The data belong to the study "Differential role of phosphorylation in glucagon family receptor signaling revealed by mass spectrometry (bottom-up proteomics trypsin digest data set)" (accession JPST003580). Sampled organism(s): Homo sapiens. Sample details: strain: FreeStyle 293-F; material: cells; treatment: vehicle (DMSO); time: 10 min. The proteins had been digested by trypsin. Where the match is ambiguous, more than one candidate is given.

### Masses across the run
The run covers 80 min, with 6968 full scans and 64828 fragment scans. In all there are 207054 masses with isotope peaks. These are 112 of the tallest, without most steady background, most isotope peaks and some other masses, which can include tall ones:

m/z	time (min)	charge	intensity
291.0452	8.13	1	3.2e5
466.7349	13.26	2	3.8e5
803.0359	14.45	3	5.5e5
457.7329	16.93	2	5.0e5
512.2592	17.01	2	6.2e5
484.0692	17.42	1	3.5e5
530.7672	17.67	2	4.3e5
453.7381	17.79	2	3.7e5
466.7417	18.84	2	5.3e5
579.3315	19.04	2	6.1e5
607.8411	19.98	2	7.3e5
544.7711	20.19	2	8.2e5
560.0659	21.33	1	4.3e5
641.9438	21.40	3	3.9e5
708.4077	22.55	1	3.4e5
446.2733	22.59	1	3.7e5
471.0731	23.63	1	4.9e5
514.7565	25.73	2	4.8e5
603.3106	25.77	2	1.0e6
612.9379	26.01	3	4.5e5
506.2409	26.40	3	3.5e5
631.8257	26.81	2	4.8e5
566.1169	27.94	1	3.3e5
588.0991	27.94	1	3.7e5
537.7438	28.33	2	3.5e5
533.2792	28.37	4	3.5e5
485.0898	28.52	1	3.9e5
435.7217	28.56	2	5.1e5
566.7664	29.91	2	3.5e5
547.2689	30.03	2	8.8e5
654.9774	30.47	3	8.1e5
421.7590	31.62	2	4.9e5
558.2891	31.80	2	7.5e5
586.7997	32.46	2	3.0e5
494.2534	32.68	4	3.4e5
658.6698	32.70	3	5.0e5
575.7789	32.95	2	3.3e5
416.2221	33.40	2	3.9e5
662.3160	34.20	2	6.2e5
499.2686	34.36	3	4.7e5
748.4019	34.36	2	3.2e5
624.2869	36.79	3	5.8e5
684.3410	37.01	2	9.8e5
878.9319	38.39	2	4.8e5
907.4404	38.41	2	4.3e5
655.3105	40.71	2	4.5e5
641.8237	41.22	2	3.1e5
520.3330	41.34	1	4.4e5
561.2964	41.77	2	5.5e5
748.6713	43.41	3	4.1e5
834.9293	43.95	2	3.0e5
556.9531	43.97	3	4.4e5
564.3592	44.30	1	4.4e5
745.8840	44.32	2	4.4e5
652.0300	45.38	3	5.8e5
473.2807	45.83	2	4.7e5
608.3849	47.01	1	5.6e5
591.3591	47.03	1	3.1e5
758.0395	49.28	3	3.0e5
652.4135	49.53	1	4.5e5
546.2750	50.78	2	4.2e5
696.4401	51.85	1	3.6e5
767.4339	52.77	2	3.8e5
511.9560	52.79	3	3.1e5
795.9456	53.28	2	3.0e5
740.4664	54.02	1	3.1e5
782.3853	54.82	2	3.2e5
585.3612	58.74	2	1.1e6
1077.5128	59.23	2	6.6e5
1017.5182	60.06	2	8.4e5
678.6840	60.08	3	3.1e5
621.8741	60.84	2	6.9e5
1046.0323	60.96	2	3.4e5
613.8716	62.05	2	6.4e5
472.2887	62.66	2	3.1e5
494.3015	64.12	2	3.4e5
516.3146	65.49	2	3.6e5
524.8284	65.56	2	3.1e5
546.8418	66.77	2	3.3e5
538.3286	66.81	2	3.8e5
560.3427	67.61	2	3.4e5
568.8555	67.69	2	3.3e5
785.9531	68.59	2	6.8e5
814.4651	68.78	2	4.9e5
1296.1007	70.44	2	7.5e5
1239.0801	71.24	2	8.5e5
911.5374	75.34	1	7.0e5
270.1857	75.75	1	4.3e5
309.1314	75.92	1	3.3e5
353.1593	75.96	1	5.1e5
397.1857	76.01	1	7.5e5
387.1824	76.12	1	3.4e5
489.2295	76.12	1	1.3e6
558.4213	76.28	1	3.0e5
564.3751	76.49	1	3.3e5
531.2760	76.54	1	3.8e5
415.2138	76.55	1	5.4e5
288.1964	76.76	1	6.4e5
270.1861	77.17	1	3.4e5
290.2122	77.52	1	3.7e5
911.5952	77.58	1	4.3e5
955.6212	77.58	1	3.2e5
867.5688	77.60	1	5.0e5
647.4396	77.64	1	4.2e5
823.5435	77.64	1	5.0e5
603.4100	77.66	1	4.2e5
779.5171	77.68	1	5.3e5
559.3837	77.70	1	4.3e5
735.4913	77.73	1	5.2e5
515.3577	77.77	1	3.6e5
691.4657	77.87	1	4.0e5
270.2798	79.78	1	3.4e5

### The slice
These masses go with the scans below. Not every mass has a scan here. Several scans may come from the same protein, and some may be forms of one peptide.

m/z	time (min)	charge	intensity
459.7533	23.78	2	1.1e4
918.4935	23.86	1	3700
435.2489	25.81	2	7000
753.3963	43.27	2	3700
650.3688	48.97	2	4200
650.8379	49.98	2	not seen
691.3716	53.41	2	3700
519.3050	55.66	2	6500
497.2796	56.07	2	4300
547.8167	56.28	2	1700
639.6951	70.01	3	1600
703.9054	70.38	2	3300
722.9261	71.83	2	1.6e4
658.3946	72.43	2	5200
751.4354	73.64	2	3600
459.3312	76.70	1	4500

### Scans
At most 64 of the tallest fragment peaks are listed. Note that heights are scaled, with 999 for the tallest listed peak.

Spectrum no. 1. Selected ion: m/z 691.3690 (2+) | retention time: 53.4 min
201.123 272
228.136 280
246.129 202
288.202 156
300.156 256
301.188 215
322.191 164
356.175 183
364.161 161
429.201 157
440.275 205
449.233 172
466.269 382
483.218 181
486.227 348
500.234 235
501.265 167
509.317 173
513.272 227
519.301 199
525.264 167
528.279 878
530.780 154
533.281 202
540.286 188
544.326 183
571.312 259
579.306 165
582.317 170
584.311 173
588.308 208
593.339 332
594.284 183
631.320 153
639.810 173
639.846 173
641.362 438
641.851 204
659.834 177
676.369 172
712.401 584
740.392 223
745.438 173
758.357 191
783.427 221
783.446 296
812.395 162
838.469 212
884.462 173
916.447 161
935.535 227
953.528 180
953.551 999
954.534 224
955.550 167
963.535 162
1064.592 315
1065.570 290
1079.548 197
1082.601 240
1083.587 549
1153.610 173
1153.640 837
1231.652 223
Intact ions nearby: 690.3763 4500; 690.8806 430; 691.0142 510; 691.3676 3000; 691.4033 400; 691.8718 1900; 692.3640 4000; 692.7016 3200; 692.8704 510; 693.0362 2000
ID: VEAEGLAALHSLTA (prob. 99%)
Marked peaks:
201.12  a2
300.16  b3
322.19  internal-ALH
429.20  b4
486.23  b5
528.28  y5
530.78  b11-H2O^2
641.36  y6
712.40  y7
783.43  y8
935.54  y10-H2O
953.55  y10
1064.59  y11-H2O
1082.60  y11
1153.61  y12

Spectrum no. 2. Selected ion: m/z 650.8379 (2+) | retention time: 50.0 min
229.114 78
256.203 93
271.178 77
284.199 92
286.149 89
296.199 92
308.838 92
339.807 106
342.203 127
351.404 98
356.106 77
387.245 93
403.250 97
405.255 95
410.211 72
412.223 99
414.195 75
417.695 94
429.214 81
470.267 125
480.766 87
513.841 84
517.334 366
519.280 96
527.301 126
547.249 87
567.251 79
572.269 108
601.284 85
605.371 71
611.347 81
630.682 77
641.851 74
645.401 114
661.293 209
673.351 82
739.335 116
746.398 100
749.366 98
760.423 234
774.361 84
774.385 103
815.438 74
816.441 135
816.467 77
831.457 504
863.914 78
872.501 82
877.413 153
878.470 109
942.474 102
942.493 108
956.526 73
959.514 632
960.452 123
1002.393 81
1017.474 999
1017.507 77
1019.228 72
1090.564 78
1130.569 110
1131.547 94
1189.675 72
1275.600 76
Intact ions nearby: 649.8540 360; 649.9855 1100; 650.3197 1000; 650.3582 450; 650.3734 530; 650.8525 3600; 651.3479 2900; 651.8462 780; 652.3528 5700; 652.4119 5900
ID: [+57.0215]-LIGWLNEDQR (prob. 85%); or something unlisted (prob. 15%)
Marked peaks:
256.20  a2
284.20  b2
286.15  y2-NH3
527.30  b4
547.25  y4
661.29  y5
774.39  y6
960.45  y7
1017.47  y8
1130.57  y9

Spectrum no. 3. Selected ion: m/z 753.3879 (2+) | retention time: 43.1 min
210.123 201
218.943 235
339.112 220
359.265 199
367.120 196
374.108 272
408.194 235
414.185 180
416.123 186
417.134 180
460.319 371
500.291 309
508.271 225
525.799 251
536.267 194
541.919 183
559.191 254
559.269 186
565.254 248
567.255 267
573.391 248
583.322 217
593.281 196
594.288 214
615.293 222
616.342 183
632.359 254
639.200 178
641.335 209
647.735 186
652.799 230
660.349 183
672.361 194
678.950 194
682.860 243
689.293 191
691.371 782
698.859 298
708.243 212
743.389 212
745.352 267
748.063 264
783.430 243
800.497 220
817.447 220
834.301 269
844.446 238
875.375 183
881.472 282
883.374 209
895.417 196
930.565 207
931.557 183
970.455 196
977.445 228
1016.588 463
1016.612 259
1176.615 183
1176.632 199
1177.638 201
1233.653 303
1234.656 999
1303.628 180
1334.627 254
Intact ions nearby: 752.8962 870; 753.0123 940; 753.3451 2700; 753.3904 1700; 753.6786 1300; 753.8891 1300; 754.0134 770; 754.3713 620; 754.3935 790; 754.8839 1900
ID: no confident match

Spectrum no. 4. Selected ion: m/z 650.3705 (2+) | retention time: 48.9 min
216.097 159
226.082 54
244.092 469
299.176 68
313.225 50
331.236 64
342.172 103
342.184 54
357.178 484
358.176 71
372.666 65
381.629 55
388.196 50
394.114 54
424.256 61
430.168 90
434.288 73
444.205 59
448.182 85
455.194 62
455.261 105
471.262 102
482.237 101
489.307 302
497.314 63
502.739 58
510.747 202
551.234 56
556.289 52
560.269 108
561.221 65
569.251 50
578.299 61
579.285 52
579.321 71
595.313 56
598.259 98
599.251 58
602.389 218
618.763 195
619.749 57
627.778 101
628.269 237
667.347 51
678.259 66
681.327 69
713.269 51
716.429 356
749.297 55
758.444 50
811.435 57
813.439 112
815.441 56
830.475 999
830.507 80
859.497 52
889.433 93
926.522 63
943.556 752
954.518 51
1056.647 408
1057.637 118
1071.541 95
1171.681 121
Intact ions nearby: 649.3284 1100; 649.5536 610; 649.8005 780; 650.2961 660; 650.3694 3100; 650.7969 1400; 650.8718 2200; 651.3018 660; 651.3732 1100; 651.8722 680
ID: [+57.0215]-ADLINNLGTIAK (prob. 85%); or something unlisted (prob. 15%)
Marked peaks:
216.10  a2
226.08  b2-H2O
244.09  b2
313.23  y3-H2O
331.24  y3
357.18  b3
455.26  internal-LINN
489.31  y5
602.39  y6
681.33  b6-NH3
716.43  y7
811.44  b7
830.48  y8
943.56  y9
1056.65  y10
1171.68  y11

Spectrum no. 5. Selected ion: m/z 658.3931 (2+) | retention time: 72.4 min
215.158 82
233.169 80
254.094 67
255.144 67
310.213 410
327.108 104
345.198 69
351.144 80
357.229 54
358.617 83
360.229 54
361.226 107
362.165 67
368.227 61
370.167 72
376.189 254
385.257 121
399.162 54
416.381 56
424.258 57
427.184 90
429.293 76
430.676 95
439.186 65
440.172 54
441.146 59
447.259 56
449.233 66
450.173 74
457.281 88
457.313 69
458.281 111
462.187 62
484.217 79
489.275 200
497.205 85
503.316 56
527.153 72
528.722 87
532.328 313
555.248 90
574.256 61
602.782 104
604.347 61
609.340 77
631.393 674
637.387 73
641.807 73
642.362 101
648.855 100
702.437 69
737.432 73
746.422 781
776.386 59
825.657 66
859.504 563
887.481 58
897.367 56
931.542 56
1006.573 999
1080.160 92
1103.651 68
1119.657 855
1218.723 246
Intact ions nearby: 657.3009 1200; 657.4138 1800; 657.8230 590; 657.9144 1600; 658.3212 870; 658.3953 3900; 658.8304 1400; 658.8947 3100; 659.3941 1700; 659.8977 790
ID: PVIFLDVFLPR (prob. 99%)
Marked peaks:
255.14  y2-NH3
310.21  b3
360.23  internal-VIF
368.23  y3-NH3
376.19  internal-FLD
385.26  y3
457.28  b4
489.28  internal-IFLD
532.33  y4
631.39  y5
746.42  y6
859.50  y7
1006.57  y8
1119.66  y9
1218.72  y10

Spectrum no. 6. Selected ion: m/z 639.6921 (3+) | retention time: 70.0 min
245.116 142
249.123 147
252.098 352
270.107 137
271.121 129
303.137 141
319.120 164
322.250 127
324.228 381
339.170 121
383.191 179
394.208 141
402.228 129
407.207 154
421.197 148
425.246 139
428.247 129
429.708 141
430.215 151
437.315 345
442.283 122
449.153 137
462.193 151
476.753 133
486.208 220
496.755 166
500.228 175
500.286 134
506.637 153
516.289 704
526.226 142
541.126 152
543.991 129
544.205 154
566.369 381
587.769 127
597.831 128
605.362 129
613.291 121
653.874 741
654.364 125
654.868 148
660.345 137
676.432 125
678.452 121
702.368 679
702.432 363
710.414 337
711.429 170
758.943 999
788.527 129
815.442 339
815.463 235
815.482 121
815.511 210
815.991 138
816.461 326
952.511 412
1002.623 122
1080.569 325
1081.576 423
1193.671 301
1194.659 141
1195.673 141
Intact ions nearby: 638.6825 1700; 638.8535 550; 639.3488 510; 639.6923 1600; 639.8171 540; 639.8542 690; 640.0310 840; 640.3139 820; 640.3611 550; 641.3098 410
ID: [+57.0215]-ETLPLLLQHLWQVNR (prob. 65%); or E[+57.0215]TLPLLLQHLWQVNR (prob. 5%); or something unlisted (prob. 30%)
The peaks do not settle the modification site.
Marked peaks (top candidate):
270.11  b2-H2O
324.23  internal-LPL
383.19  b3-H2O
437.32  internal-LPLL
516.29  y4
543.99  y13^3
653.87  y10^2
702.37  y5
702.43  internal-PLLLQH
710.41  y11^2
758.94  y12^2
815.48  y13^2
815.99  y13^2 13C
952.51  y7
1080.57  y8
1081.58  y8 13C

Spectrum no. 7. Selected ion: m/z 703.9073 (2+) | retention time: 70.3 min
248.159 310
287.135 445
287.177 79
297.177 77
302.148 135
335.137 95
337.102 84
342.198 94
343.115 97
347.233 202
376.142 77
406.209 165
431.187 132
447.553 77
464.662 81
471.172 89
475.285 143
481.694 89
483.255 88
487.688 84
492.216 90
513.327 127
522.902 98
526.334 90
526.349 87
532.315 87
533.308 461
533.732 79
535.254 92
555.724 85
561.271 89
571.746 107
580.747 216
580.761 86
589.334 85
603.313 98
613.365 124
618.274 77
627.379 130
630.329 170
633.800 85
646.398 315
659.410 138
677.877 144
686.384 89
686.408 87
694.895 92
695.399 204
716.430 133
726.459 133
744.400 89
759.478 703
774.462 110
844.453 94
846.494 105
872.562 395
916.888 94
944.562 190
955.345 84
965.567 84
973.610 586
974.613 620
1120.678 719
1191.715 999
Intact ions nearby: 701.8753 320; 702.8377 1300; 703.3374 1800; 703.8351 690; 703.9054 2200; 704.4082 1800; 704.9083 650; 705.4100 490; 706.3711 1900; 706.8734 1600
ID: SQAFTLLLWVTK (prob. 99%)
Marked peaks:
248.16  y2
287.14  b3
347.23  y3
533.31  y4
535.25  b5
630.33  b6-H2O
646.40  y5
694.90  parent-H2O^2
695.40  parent-NH3^2
744.40  b7-NH3
759.48  y6
872.56  y7
973.61  y8
974.61  y8 13C
1120.68  y9
1191.72  y10

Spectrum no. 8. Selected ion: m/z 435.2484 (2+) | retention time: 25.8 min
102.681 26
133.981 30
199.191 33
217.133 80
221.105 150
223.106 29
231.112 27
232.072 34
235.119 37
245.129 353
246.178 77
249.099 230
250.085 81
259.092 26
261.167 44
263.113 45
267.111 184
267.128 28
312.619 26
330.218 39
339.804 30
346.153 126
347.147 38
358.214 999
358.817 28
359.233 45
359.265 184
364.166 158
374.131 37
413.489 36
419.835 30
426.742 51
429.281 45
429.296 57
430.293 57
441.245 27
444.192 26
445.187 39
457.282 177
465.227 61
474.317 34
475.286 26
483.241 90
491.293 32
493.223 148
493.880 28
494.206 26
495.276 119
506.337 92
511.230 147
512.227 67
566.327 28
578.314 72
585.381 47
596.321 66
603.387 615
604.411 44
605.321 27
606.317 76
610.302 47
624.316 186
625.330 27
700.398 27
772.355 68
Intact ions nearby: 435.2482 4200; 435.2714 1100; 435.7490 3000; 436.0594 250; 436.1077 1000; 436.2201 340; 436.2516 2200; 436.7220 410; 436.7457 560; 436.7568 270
ID: EHPFLVK (prob. 95%)
Marked peaks:
246.18  y2
249.10  b2-H2O
267.11  b2
346.15  b3-H2O
358.21  internal-PFL
359.27  y3
364.17  b3
426.74  parent-NH3^2
457.28  internal-PFLV
493.22  b4-H2O
495.28  internal-HPFL
506.34  y4
511.23  b4
596.32  a5
603.39  y5
624.32  b5

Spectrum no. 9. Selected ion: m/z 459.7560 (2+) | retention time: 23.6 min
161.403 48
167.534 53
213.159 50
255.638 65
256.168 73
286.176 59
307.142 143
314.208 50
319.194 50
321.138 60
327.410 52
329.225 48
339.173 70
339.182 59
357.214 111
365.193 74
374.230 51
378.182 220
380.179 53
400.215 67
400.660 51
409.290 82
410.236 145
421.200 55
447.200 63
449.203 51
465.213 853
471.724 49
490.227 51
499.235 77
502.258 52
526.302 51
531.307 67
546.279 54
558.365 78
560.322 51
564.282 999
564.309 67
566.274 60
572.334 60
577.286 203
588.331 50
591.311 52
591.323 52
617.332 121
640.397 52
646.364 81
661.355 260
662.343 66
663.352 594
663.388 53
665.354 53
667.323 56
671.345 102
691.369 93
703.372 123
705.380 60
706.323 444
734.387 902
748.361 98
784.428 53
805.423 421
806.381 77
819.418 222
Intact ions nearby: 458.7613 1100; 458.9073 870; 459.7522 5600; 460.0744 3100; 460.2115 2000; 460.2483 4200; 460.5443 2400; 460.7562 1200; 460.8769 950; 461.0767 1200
ID: LAAVVSAC[+57.0215]K (prob. 99%)
Marked peaks:
256.17  b3
286.18  internal-VVS
307.14  y2
357.21  internal-AVVS
378.18  y3
447.20  y4-H2O
465.21  y4
546.28  y5-H2O
564.28  y5
663.35  y6
734.39  y7
805.42  y8

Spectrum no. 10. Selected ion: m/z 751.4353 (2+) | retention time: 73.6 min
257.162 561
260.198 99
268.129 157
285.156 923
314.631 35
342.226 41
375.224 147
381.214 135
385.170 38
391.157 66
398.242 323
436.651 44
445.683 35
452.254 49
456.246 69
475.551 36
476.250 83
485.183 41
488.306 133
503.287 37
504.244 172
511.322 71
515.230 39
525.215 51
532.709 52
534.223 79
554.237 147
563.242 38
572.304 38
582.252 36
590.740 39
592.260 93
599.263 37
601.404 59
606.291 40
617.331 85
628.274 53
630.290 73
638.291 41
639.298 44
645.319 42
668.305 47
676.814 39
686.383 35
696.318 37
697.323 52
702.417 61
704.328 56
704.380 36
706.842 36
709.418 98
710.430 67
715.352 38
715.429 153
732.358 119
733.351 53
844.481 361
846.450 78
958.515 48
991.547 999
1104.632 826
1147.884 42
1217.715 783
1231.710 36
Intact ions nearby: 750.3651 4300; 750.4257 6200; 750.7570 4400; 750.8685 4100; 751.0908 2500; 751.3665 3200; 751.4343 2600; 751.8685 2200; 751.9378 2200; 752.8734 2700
ID: [+57.0215]-NLLIFENLIDLK (prob. 35%); or something unlisted (prob. 65%)
Marked peaks:
257.16  a2
260.20  y2
268.13  b2-NH3
285.16  b2
375.22  y3
381.21  b3-NH3
398.24  b3
456.25  internal-NLID
488.31  y4
503.29  internal-LIFE
504.24  internal-IFEN
511.32  b4
601.40  y5
715.43  y6
844.48  y7
991.55  y8
1104.63  y9
1217.72  y10

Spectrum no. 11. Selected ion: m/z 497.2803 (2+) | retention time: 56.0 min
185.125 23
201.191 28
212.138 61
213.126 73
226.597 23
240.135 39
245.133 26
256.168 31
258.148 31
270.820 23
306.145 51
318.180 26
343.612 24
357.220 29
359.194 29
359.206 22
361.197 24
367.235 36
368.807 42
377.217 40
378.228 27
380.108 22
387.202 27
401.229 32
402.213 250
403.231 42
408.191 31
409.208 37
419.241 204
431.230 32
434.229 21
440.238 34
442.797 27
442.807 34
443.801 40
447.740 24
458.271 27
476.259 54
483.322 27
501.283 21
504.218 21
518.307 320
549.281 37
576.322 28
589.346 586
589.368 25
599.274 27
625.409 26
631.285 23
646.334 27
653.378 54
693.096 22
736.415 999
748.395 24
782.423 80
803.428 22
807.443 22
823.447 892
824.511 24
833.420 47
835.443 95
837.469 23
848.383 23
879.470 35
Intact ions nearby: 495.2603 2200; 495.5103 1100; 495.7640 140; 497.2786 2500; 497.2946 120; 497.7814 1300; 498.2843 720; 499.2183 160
ID: [+57.0215]-LSFAVPFR (prob. 85%); or something unlisted (prob. 15%)
Marked peaks:
240.14  b2-H2O
258.15  b2
306.15  internal-SFA
318.18  internal-FAV
377.22  a3
387.20  b3-H2O
401.23  y3-H2O
402.21  y3-NH3
419.24  y3
501.28  y4-NH3
518.31  y4
589.35  y5
736.42  y6
823.45  y7

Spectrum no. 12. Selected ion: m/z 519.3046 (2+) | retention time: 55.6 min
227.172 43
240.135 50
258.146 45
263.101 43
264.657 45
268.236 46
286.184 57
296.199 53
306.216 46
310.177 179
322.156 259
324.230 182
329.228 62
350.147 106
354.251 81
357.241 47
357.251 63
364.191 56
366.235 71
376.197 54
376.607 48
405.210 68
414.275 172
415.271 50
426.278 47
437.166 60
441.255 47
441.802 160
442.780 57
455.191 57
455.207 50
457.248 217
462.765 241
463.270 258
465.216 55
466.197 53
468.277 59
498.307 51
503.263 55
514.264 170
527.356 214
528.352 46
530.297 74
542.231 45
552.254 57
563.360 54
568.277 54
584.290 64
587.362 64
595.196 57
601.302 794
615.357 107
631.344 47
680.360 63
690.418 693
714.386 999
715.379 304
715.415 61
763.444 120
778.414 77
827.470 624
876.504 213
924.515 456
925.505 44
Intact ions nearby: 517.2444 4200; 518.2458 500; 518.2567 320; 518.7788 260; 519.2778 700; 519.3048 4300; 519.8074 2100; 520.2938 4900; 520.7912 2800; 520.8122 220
ID: LPLISGFYK (prob. 99%)
Marked peaks:
240.14  internal-ISG-H2O
258.15  internal-ISG
306.22  b3-H2O
310.18  y2
324.23  b3
457.25  y3
462.77  y8^2
463.27  y8^2 13C
514.26  y4
563.36  b6-H2O
601.30  y5
615.36  internal-PLISGF
714.39  y6
827.47  y7
924.52  y8
Apparently also in the isolation window: YWYLGPLK [z=2] - y3 357.25, y4 414.28, y5 527.36, y6 690.42, y7 876.50

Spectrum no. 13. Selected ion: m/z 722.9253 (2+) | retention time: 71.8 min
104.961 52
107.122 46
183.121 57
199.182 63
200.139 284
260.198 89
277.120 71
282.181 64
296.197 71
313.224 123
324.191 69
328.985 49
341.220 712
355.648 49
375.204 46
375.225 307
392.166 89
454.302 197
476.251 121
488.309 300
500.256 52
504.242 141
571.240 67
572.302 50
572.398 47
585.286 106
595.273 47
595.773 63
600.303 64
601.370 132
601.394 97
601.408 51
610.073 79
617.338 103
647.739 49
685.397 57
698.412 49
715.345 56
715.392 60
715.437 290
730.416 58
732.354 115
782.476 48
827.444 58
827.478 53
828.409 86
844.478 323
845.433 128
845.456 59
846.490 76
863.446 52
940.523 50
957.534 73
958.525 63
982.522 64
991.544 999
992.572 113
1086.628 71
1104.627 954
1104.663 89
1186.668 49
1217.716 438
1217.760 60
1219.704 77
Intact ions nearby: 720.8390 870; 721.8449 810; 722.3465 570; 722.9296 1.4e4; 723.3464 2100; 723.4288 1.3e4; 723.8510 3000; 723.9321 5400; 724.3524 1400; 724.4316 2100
ID: NLLIFENLIDLK (prob. 99%)
Marked peaks:
200.14  a2
260.20  y2
277.12  internal-FE
313.22  a3
324.19  b3-NH3
341.22  b3
375.23  y3
454.30  b4
488.31  y4
504.24  internal-IFEN
601.37  b5
601.39  y5
698.41  y6-NH3
715.44  y6
730.42  b6
844.48  y7
940.52  b8-NH3
957.53  b8
991.54  y8
1086.63  y9-H2O
1104.63  y9
1217.72  y10

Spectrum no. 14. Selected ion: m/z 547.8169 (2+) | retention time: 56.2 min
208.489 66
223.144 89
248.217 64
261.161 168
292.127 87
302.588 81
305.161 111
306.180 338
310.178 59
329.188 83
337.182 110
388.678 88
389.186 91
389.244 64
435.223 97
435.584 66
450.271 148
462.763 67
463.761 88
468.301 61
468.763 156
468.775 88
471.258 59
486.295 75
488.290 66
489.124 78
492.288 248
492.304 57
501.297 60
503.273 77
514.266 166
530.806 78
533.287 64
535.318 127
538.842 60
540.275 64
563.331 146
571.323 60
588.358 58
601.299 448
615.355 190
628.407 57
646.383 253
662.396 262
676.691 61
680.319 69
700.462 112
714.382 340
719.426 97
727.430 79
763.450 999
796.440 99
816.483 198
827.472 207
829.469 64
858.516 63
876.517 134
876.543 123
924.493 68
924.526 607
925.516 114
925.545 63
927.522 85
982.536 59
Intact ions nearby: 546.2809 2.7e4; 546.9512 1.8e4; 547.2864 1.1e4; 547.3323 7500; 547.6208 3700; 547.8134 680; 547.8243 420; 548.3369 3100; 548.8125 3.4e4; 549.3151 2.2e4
Against scan 12, the neutral mass is about 57.02 Da heavier. The peaks in common include scan 12's y2, y4, y5, y6, y7, y8 and y8^2.
ID: [+57.0215]-LPLISGFYK (prob. 90%)
Marked peaks:
292.13  internal-SGF
310.18  y2
462.76  y8^2
514.27  y4
601.30  y5
615.36  internal-PLISGF
714.38  y6
827.47  y7
924.53  y8

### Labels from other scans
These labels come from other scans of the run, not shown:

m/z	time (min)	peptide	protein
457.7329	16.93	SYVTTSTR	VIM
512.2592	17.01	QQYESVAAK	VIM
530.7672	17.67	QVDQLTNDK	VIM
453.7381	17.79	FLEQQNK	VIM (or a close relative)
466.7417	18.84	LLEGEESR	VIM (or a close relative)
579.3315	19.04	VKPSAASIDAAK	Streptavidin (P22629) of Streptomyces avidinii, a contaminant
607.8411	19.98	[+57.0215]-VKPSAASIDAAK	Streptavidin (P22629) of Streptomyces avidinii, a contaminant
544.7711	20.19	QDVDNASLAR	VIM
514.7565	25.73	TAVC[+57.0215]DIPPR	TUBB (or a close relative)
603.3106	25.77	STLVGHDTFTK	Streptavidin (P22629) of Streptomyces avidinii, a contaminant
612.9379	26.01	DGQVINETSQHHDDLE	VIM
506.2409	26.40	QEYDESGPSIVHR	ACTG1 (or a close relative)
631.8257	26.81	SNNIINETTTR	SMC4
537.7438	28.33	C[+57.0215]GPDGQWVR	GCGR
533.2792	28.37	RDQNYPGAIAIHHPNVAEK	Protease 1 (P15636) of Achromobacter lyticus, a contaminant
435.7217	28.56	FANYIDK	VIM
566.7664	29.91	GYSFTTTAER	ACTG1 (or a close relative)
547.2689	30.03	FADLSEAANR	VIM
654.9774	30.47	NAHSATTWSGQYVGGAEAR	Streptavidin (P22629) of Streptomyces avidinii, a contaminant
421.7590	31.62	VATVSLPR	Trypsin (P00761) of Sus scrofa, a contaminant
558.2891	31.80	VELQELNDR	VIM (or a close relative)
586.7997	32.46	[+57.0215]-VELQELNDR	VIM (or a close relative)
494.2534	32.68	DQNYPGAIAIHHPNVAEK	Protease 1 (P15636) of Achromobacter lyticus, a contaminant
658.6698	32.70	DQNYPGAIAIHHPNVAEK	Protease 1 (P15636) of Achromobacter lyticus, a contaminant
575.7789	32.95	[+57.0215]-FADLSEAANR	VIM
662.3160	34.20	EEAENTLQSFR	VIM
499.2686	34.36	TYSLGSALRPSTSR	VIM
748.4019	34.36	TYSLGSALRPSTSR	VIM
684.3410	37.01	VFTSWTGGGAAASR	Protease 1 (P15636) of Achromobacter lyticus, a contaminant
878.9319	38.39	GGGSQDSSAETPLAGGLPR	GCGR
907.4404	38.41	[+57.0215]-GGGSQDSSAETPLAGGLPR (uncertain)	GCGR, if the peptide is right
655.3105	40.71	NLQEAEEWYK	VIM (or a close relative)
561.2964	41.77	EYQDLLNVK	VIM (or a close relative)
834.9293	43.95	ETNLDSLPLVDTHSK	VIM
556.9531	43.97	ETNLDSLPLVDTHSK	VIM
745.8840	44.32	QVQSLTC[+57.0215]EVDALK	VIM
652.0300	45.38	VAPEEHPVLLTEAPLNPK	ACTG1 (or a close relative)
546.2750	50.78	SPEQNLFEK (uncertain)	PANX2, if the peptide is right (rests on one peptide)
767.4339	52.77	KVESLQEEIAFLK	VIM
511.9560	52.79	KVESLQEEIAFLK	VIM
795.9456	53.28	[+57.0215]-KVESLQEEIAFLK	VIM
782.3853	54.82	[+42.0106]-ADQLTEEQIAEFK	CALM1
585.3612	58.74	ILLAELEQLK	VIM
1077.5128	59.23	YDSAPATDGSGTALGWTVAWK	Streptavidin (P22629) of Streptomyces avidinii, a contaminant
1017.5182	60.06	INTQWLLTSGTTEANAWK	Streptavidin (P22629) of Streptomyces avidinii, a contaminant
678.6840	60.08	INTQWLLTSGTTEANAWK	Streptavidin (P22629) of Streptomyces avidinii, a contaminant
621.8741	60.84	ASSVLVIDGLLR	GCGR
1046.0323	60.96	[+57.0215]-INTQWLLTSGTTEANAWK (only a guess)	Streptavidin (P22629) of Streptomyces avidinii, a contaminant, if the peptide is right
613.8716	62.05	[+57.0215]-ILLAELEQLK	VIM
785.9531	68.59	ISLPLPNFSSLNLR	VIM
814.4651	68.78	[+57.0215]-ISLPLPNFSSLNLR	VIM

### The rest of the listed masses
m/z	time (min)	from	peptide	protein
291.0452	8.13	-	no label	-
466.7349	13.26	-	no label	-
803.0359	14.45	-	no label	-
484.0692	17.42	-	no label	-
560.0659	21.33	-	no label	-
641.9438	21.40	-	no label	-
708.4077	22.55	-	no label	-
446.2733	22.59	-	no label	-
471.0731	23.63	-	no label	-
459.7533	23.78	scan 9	LAAVVSAC[+57.0215]K	PRKDC
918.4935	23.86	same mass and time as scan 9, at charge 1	LAAVVSAC[+57.0215]K	PRKDC
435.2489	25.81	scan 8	EHPFLVK	PRKDC
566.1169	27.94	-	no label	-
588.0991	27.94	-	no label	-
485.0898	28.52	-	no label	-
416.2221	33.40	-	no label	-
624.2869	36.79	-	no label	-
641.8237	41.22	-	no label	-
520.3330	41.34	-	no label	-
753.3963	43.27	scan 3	no label	-
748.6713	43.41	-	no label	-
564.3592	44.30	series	likely an ethoxylated polymer, in a series with steps of C2H4O	-
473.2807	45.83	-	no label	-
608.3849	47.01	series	likely an ethoxylated polymer, in a series with steps of C2H4O	-
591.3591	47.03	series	likely an ethoxylated polymer, in a series with steps of C2H4O	-
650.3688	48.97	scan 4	[+57.0215]-ADLINNLGTIAK	HSP90AB1 (or a close relative)
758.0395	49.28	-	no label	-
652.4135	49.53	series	likely an ethoxylated polymer, in a series with steps of C2H4O	-
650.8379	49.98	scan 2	[+57.0215]-LIGWLNEDQR	LTN1
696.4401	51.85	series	likely an ethoxylated polymer, in a series with steps of C2H4O	-
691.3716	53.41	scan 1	VEAEGLAALHSLTA	MMS19
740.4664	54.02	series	likely an ethoxylated polymer, in a series with steps of C2H4O	-
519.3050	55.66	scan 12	LPLISGFYK	PRKDC
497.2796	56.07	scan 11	[+57.0215]-LSFAVPFR	PRKDC
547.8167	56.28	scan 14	[+57.0215]-LPLISGFYK	PRKDC
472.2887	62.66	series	likely an ethoxylated polymer, in a series with steps of C2H4O	-
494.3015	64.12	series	likely an ethoxylated polymer, in a series with steps of C2H4O	-
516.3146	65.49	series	likely an ethoxylated polymer, in a series with steps of C2H4O	-
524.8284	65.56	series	likely an ethoxylated polymer, in a series with steps of C2H4O	-
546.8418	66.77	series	likely an ethoxylated polymer, in a series with steps of C2H4O	-
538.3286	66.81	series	likely an ethoxylated polymer, in a series with steps of C2H4O	-
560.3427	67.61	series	likely an ethoxylated polymer, in a series with steps of C2H4O	-
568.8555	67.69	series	likely an ethoxylated polymer, in a series with steps of C2H4O	-
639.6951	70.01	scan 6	[+57.0215]-ETLPLLLQHLWQVNR (uncertain)	MMS19, if the peptide is right
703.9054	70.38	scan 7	SQAFTLLLWVTK	MMS19
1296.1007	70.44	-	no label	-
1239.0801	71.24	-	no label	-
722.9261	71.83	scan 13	NLLIFENLIDLK	PRKDC
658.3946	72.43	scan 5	PVIFLDVFLPR	PRKDC
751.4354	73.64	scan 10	[+57.0215]-NLLIFENLIDLK (only a guess)	PRKDC, if the peptide is right
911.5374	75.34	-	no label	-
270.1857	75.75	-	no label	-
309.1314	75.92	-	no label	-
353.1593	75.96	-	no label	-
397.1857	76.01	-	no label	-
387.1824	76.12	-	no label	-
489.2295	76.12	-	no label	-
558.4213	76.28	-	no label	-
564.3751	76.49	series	likely an ethoxylated polymer, in a series with steps of C2H4O	-
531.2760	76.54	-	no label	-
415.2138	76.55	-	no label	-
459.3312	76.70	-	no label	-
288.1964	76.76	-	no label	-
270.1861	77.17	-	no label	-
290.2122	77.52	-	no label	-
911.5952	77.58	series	likely an ethoxylated polymer, in a series with steps of C2H4O	-
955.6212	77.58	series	likely an ethoxylated polymer, in a series with steps of C2H4O	-
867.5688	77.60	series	likely an ethoxylated polymer, in a series with steps of C2H4O	-
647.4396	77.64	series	likely an ethoxylated polymer, in a series with steps of C2H4O	-
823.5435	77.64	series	likely an ethoxylated polymer, in a series with steps of C2H4O	-
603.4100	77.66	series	likely an ethoxylated polymer, in a series with steps of C2H4O	-
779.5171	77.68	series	likely an ethoxylated polymer, in a series with steps of C2H4O	-
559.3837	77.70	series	likely an ethoxylated polymer, in a series with steps of C2H4O	-
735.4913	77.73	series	likely an ethoxylated polymer, in a series with steps of C2H4O	-
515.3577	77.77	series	likely an ethoxylated polymer, in a series with steps of C2H4O	-
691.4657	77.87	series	likely an ethoxylated polymer, in a series with steps of C2H4O	-
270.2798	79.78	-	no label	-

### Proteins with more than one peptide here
- Scans 1 and 7: 2 peptides of MMS19 nucleotide excision repair protein homolog (MMS19, Q96T76). These scans cover residues 317-330 and 796-807 of its 1030 residues. Scan 6 may belong here too.
- Scans 5, 8, 9, 11, 12, 13 and 14: 6 peptides of DNA-dependent protein kinase catalytic subunit (PRKDC, P78527). These scans cover residues 660-668, 892-899, 903-913, 1448-1456, 1974-1985 and 3747-3753 of its 4128 residues. Scan 10 may belong here too.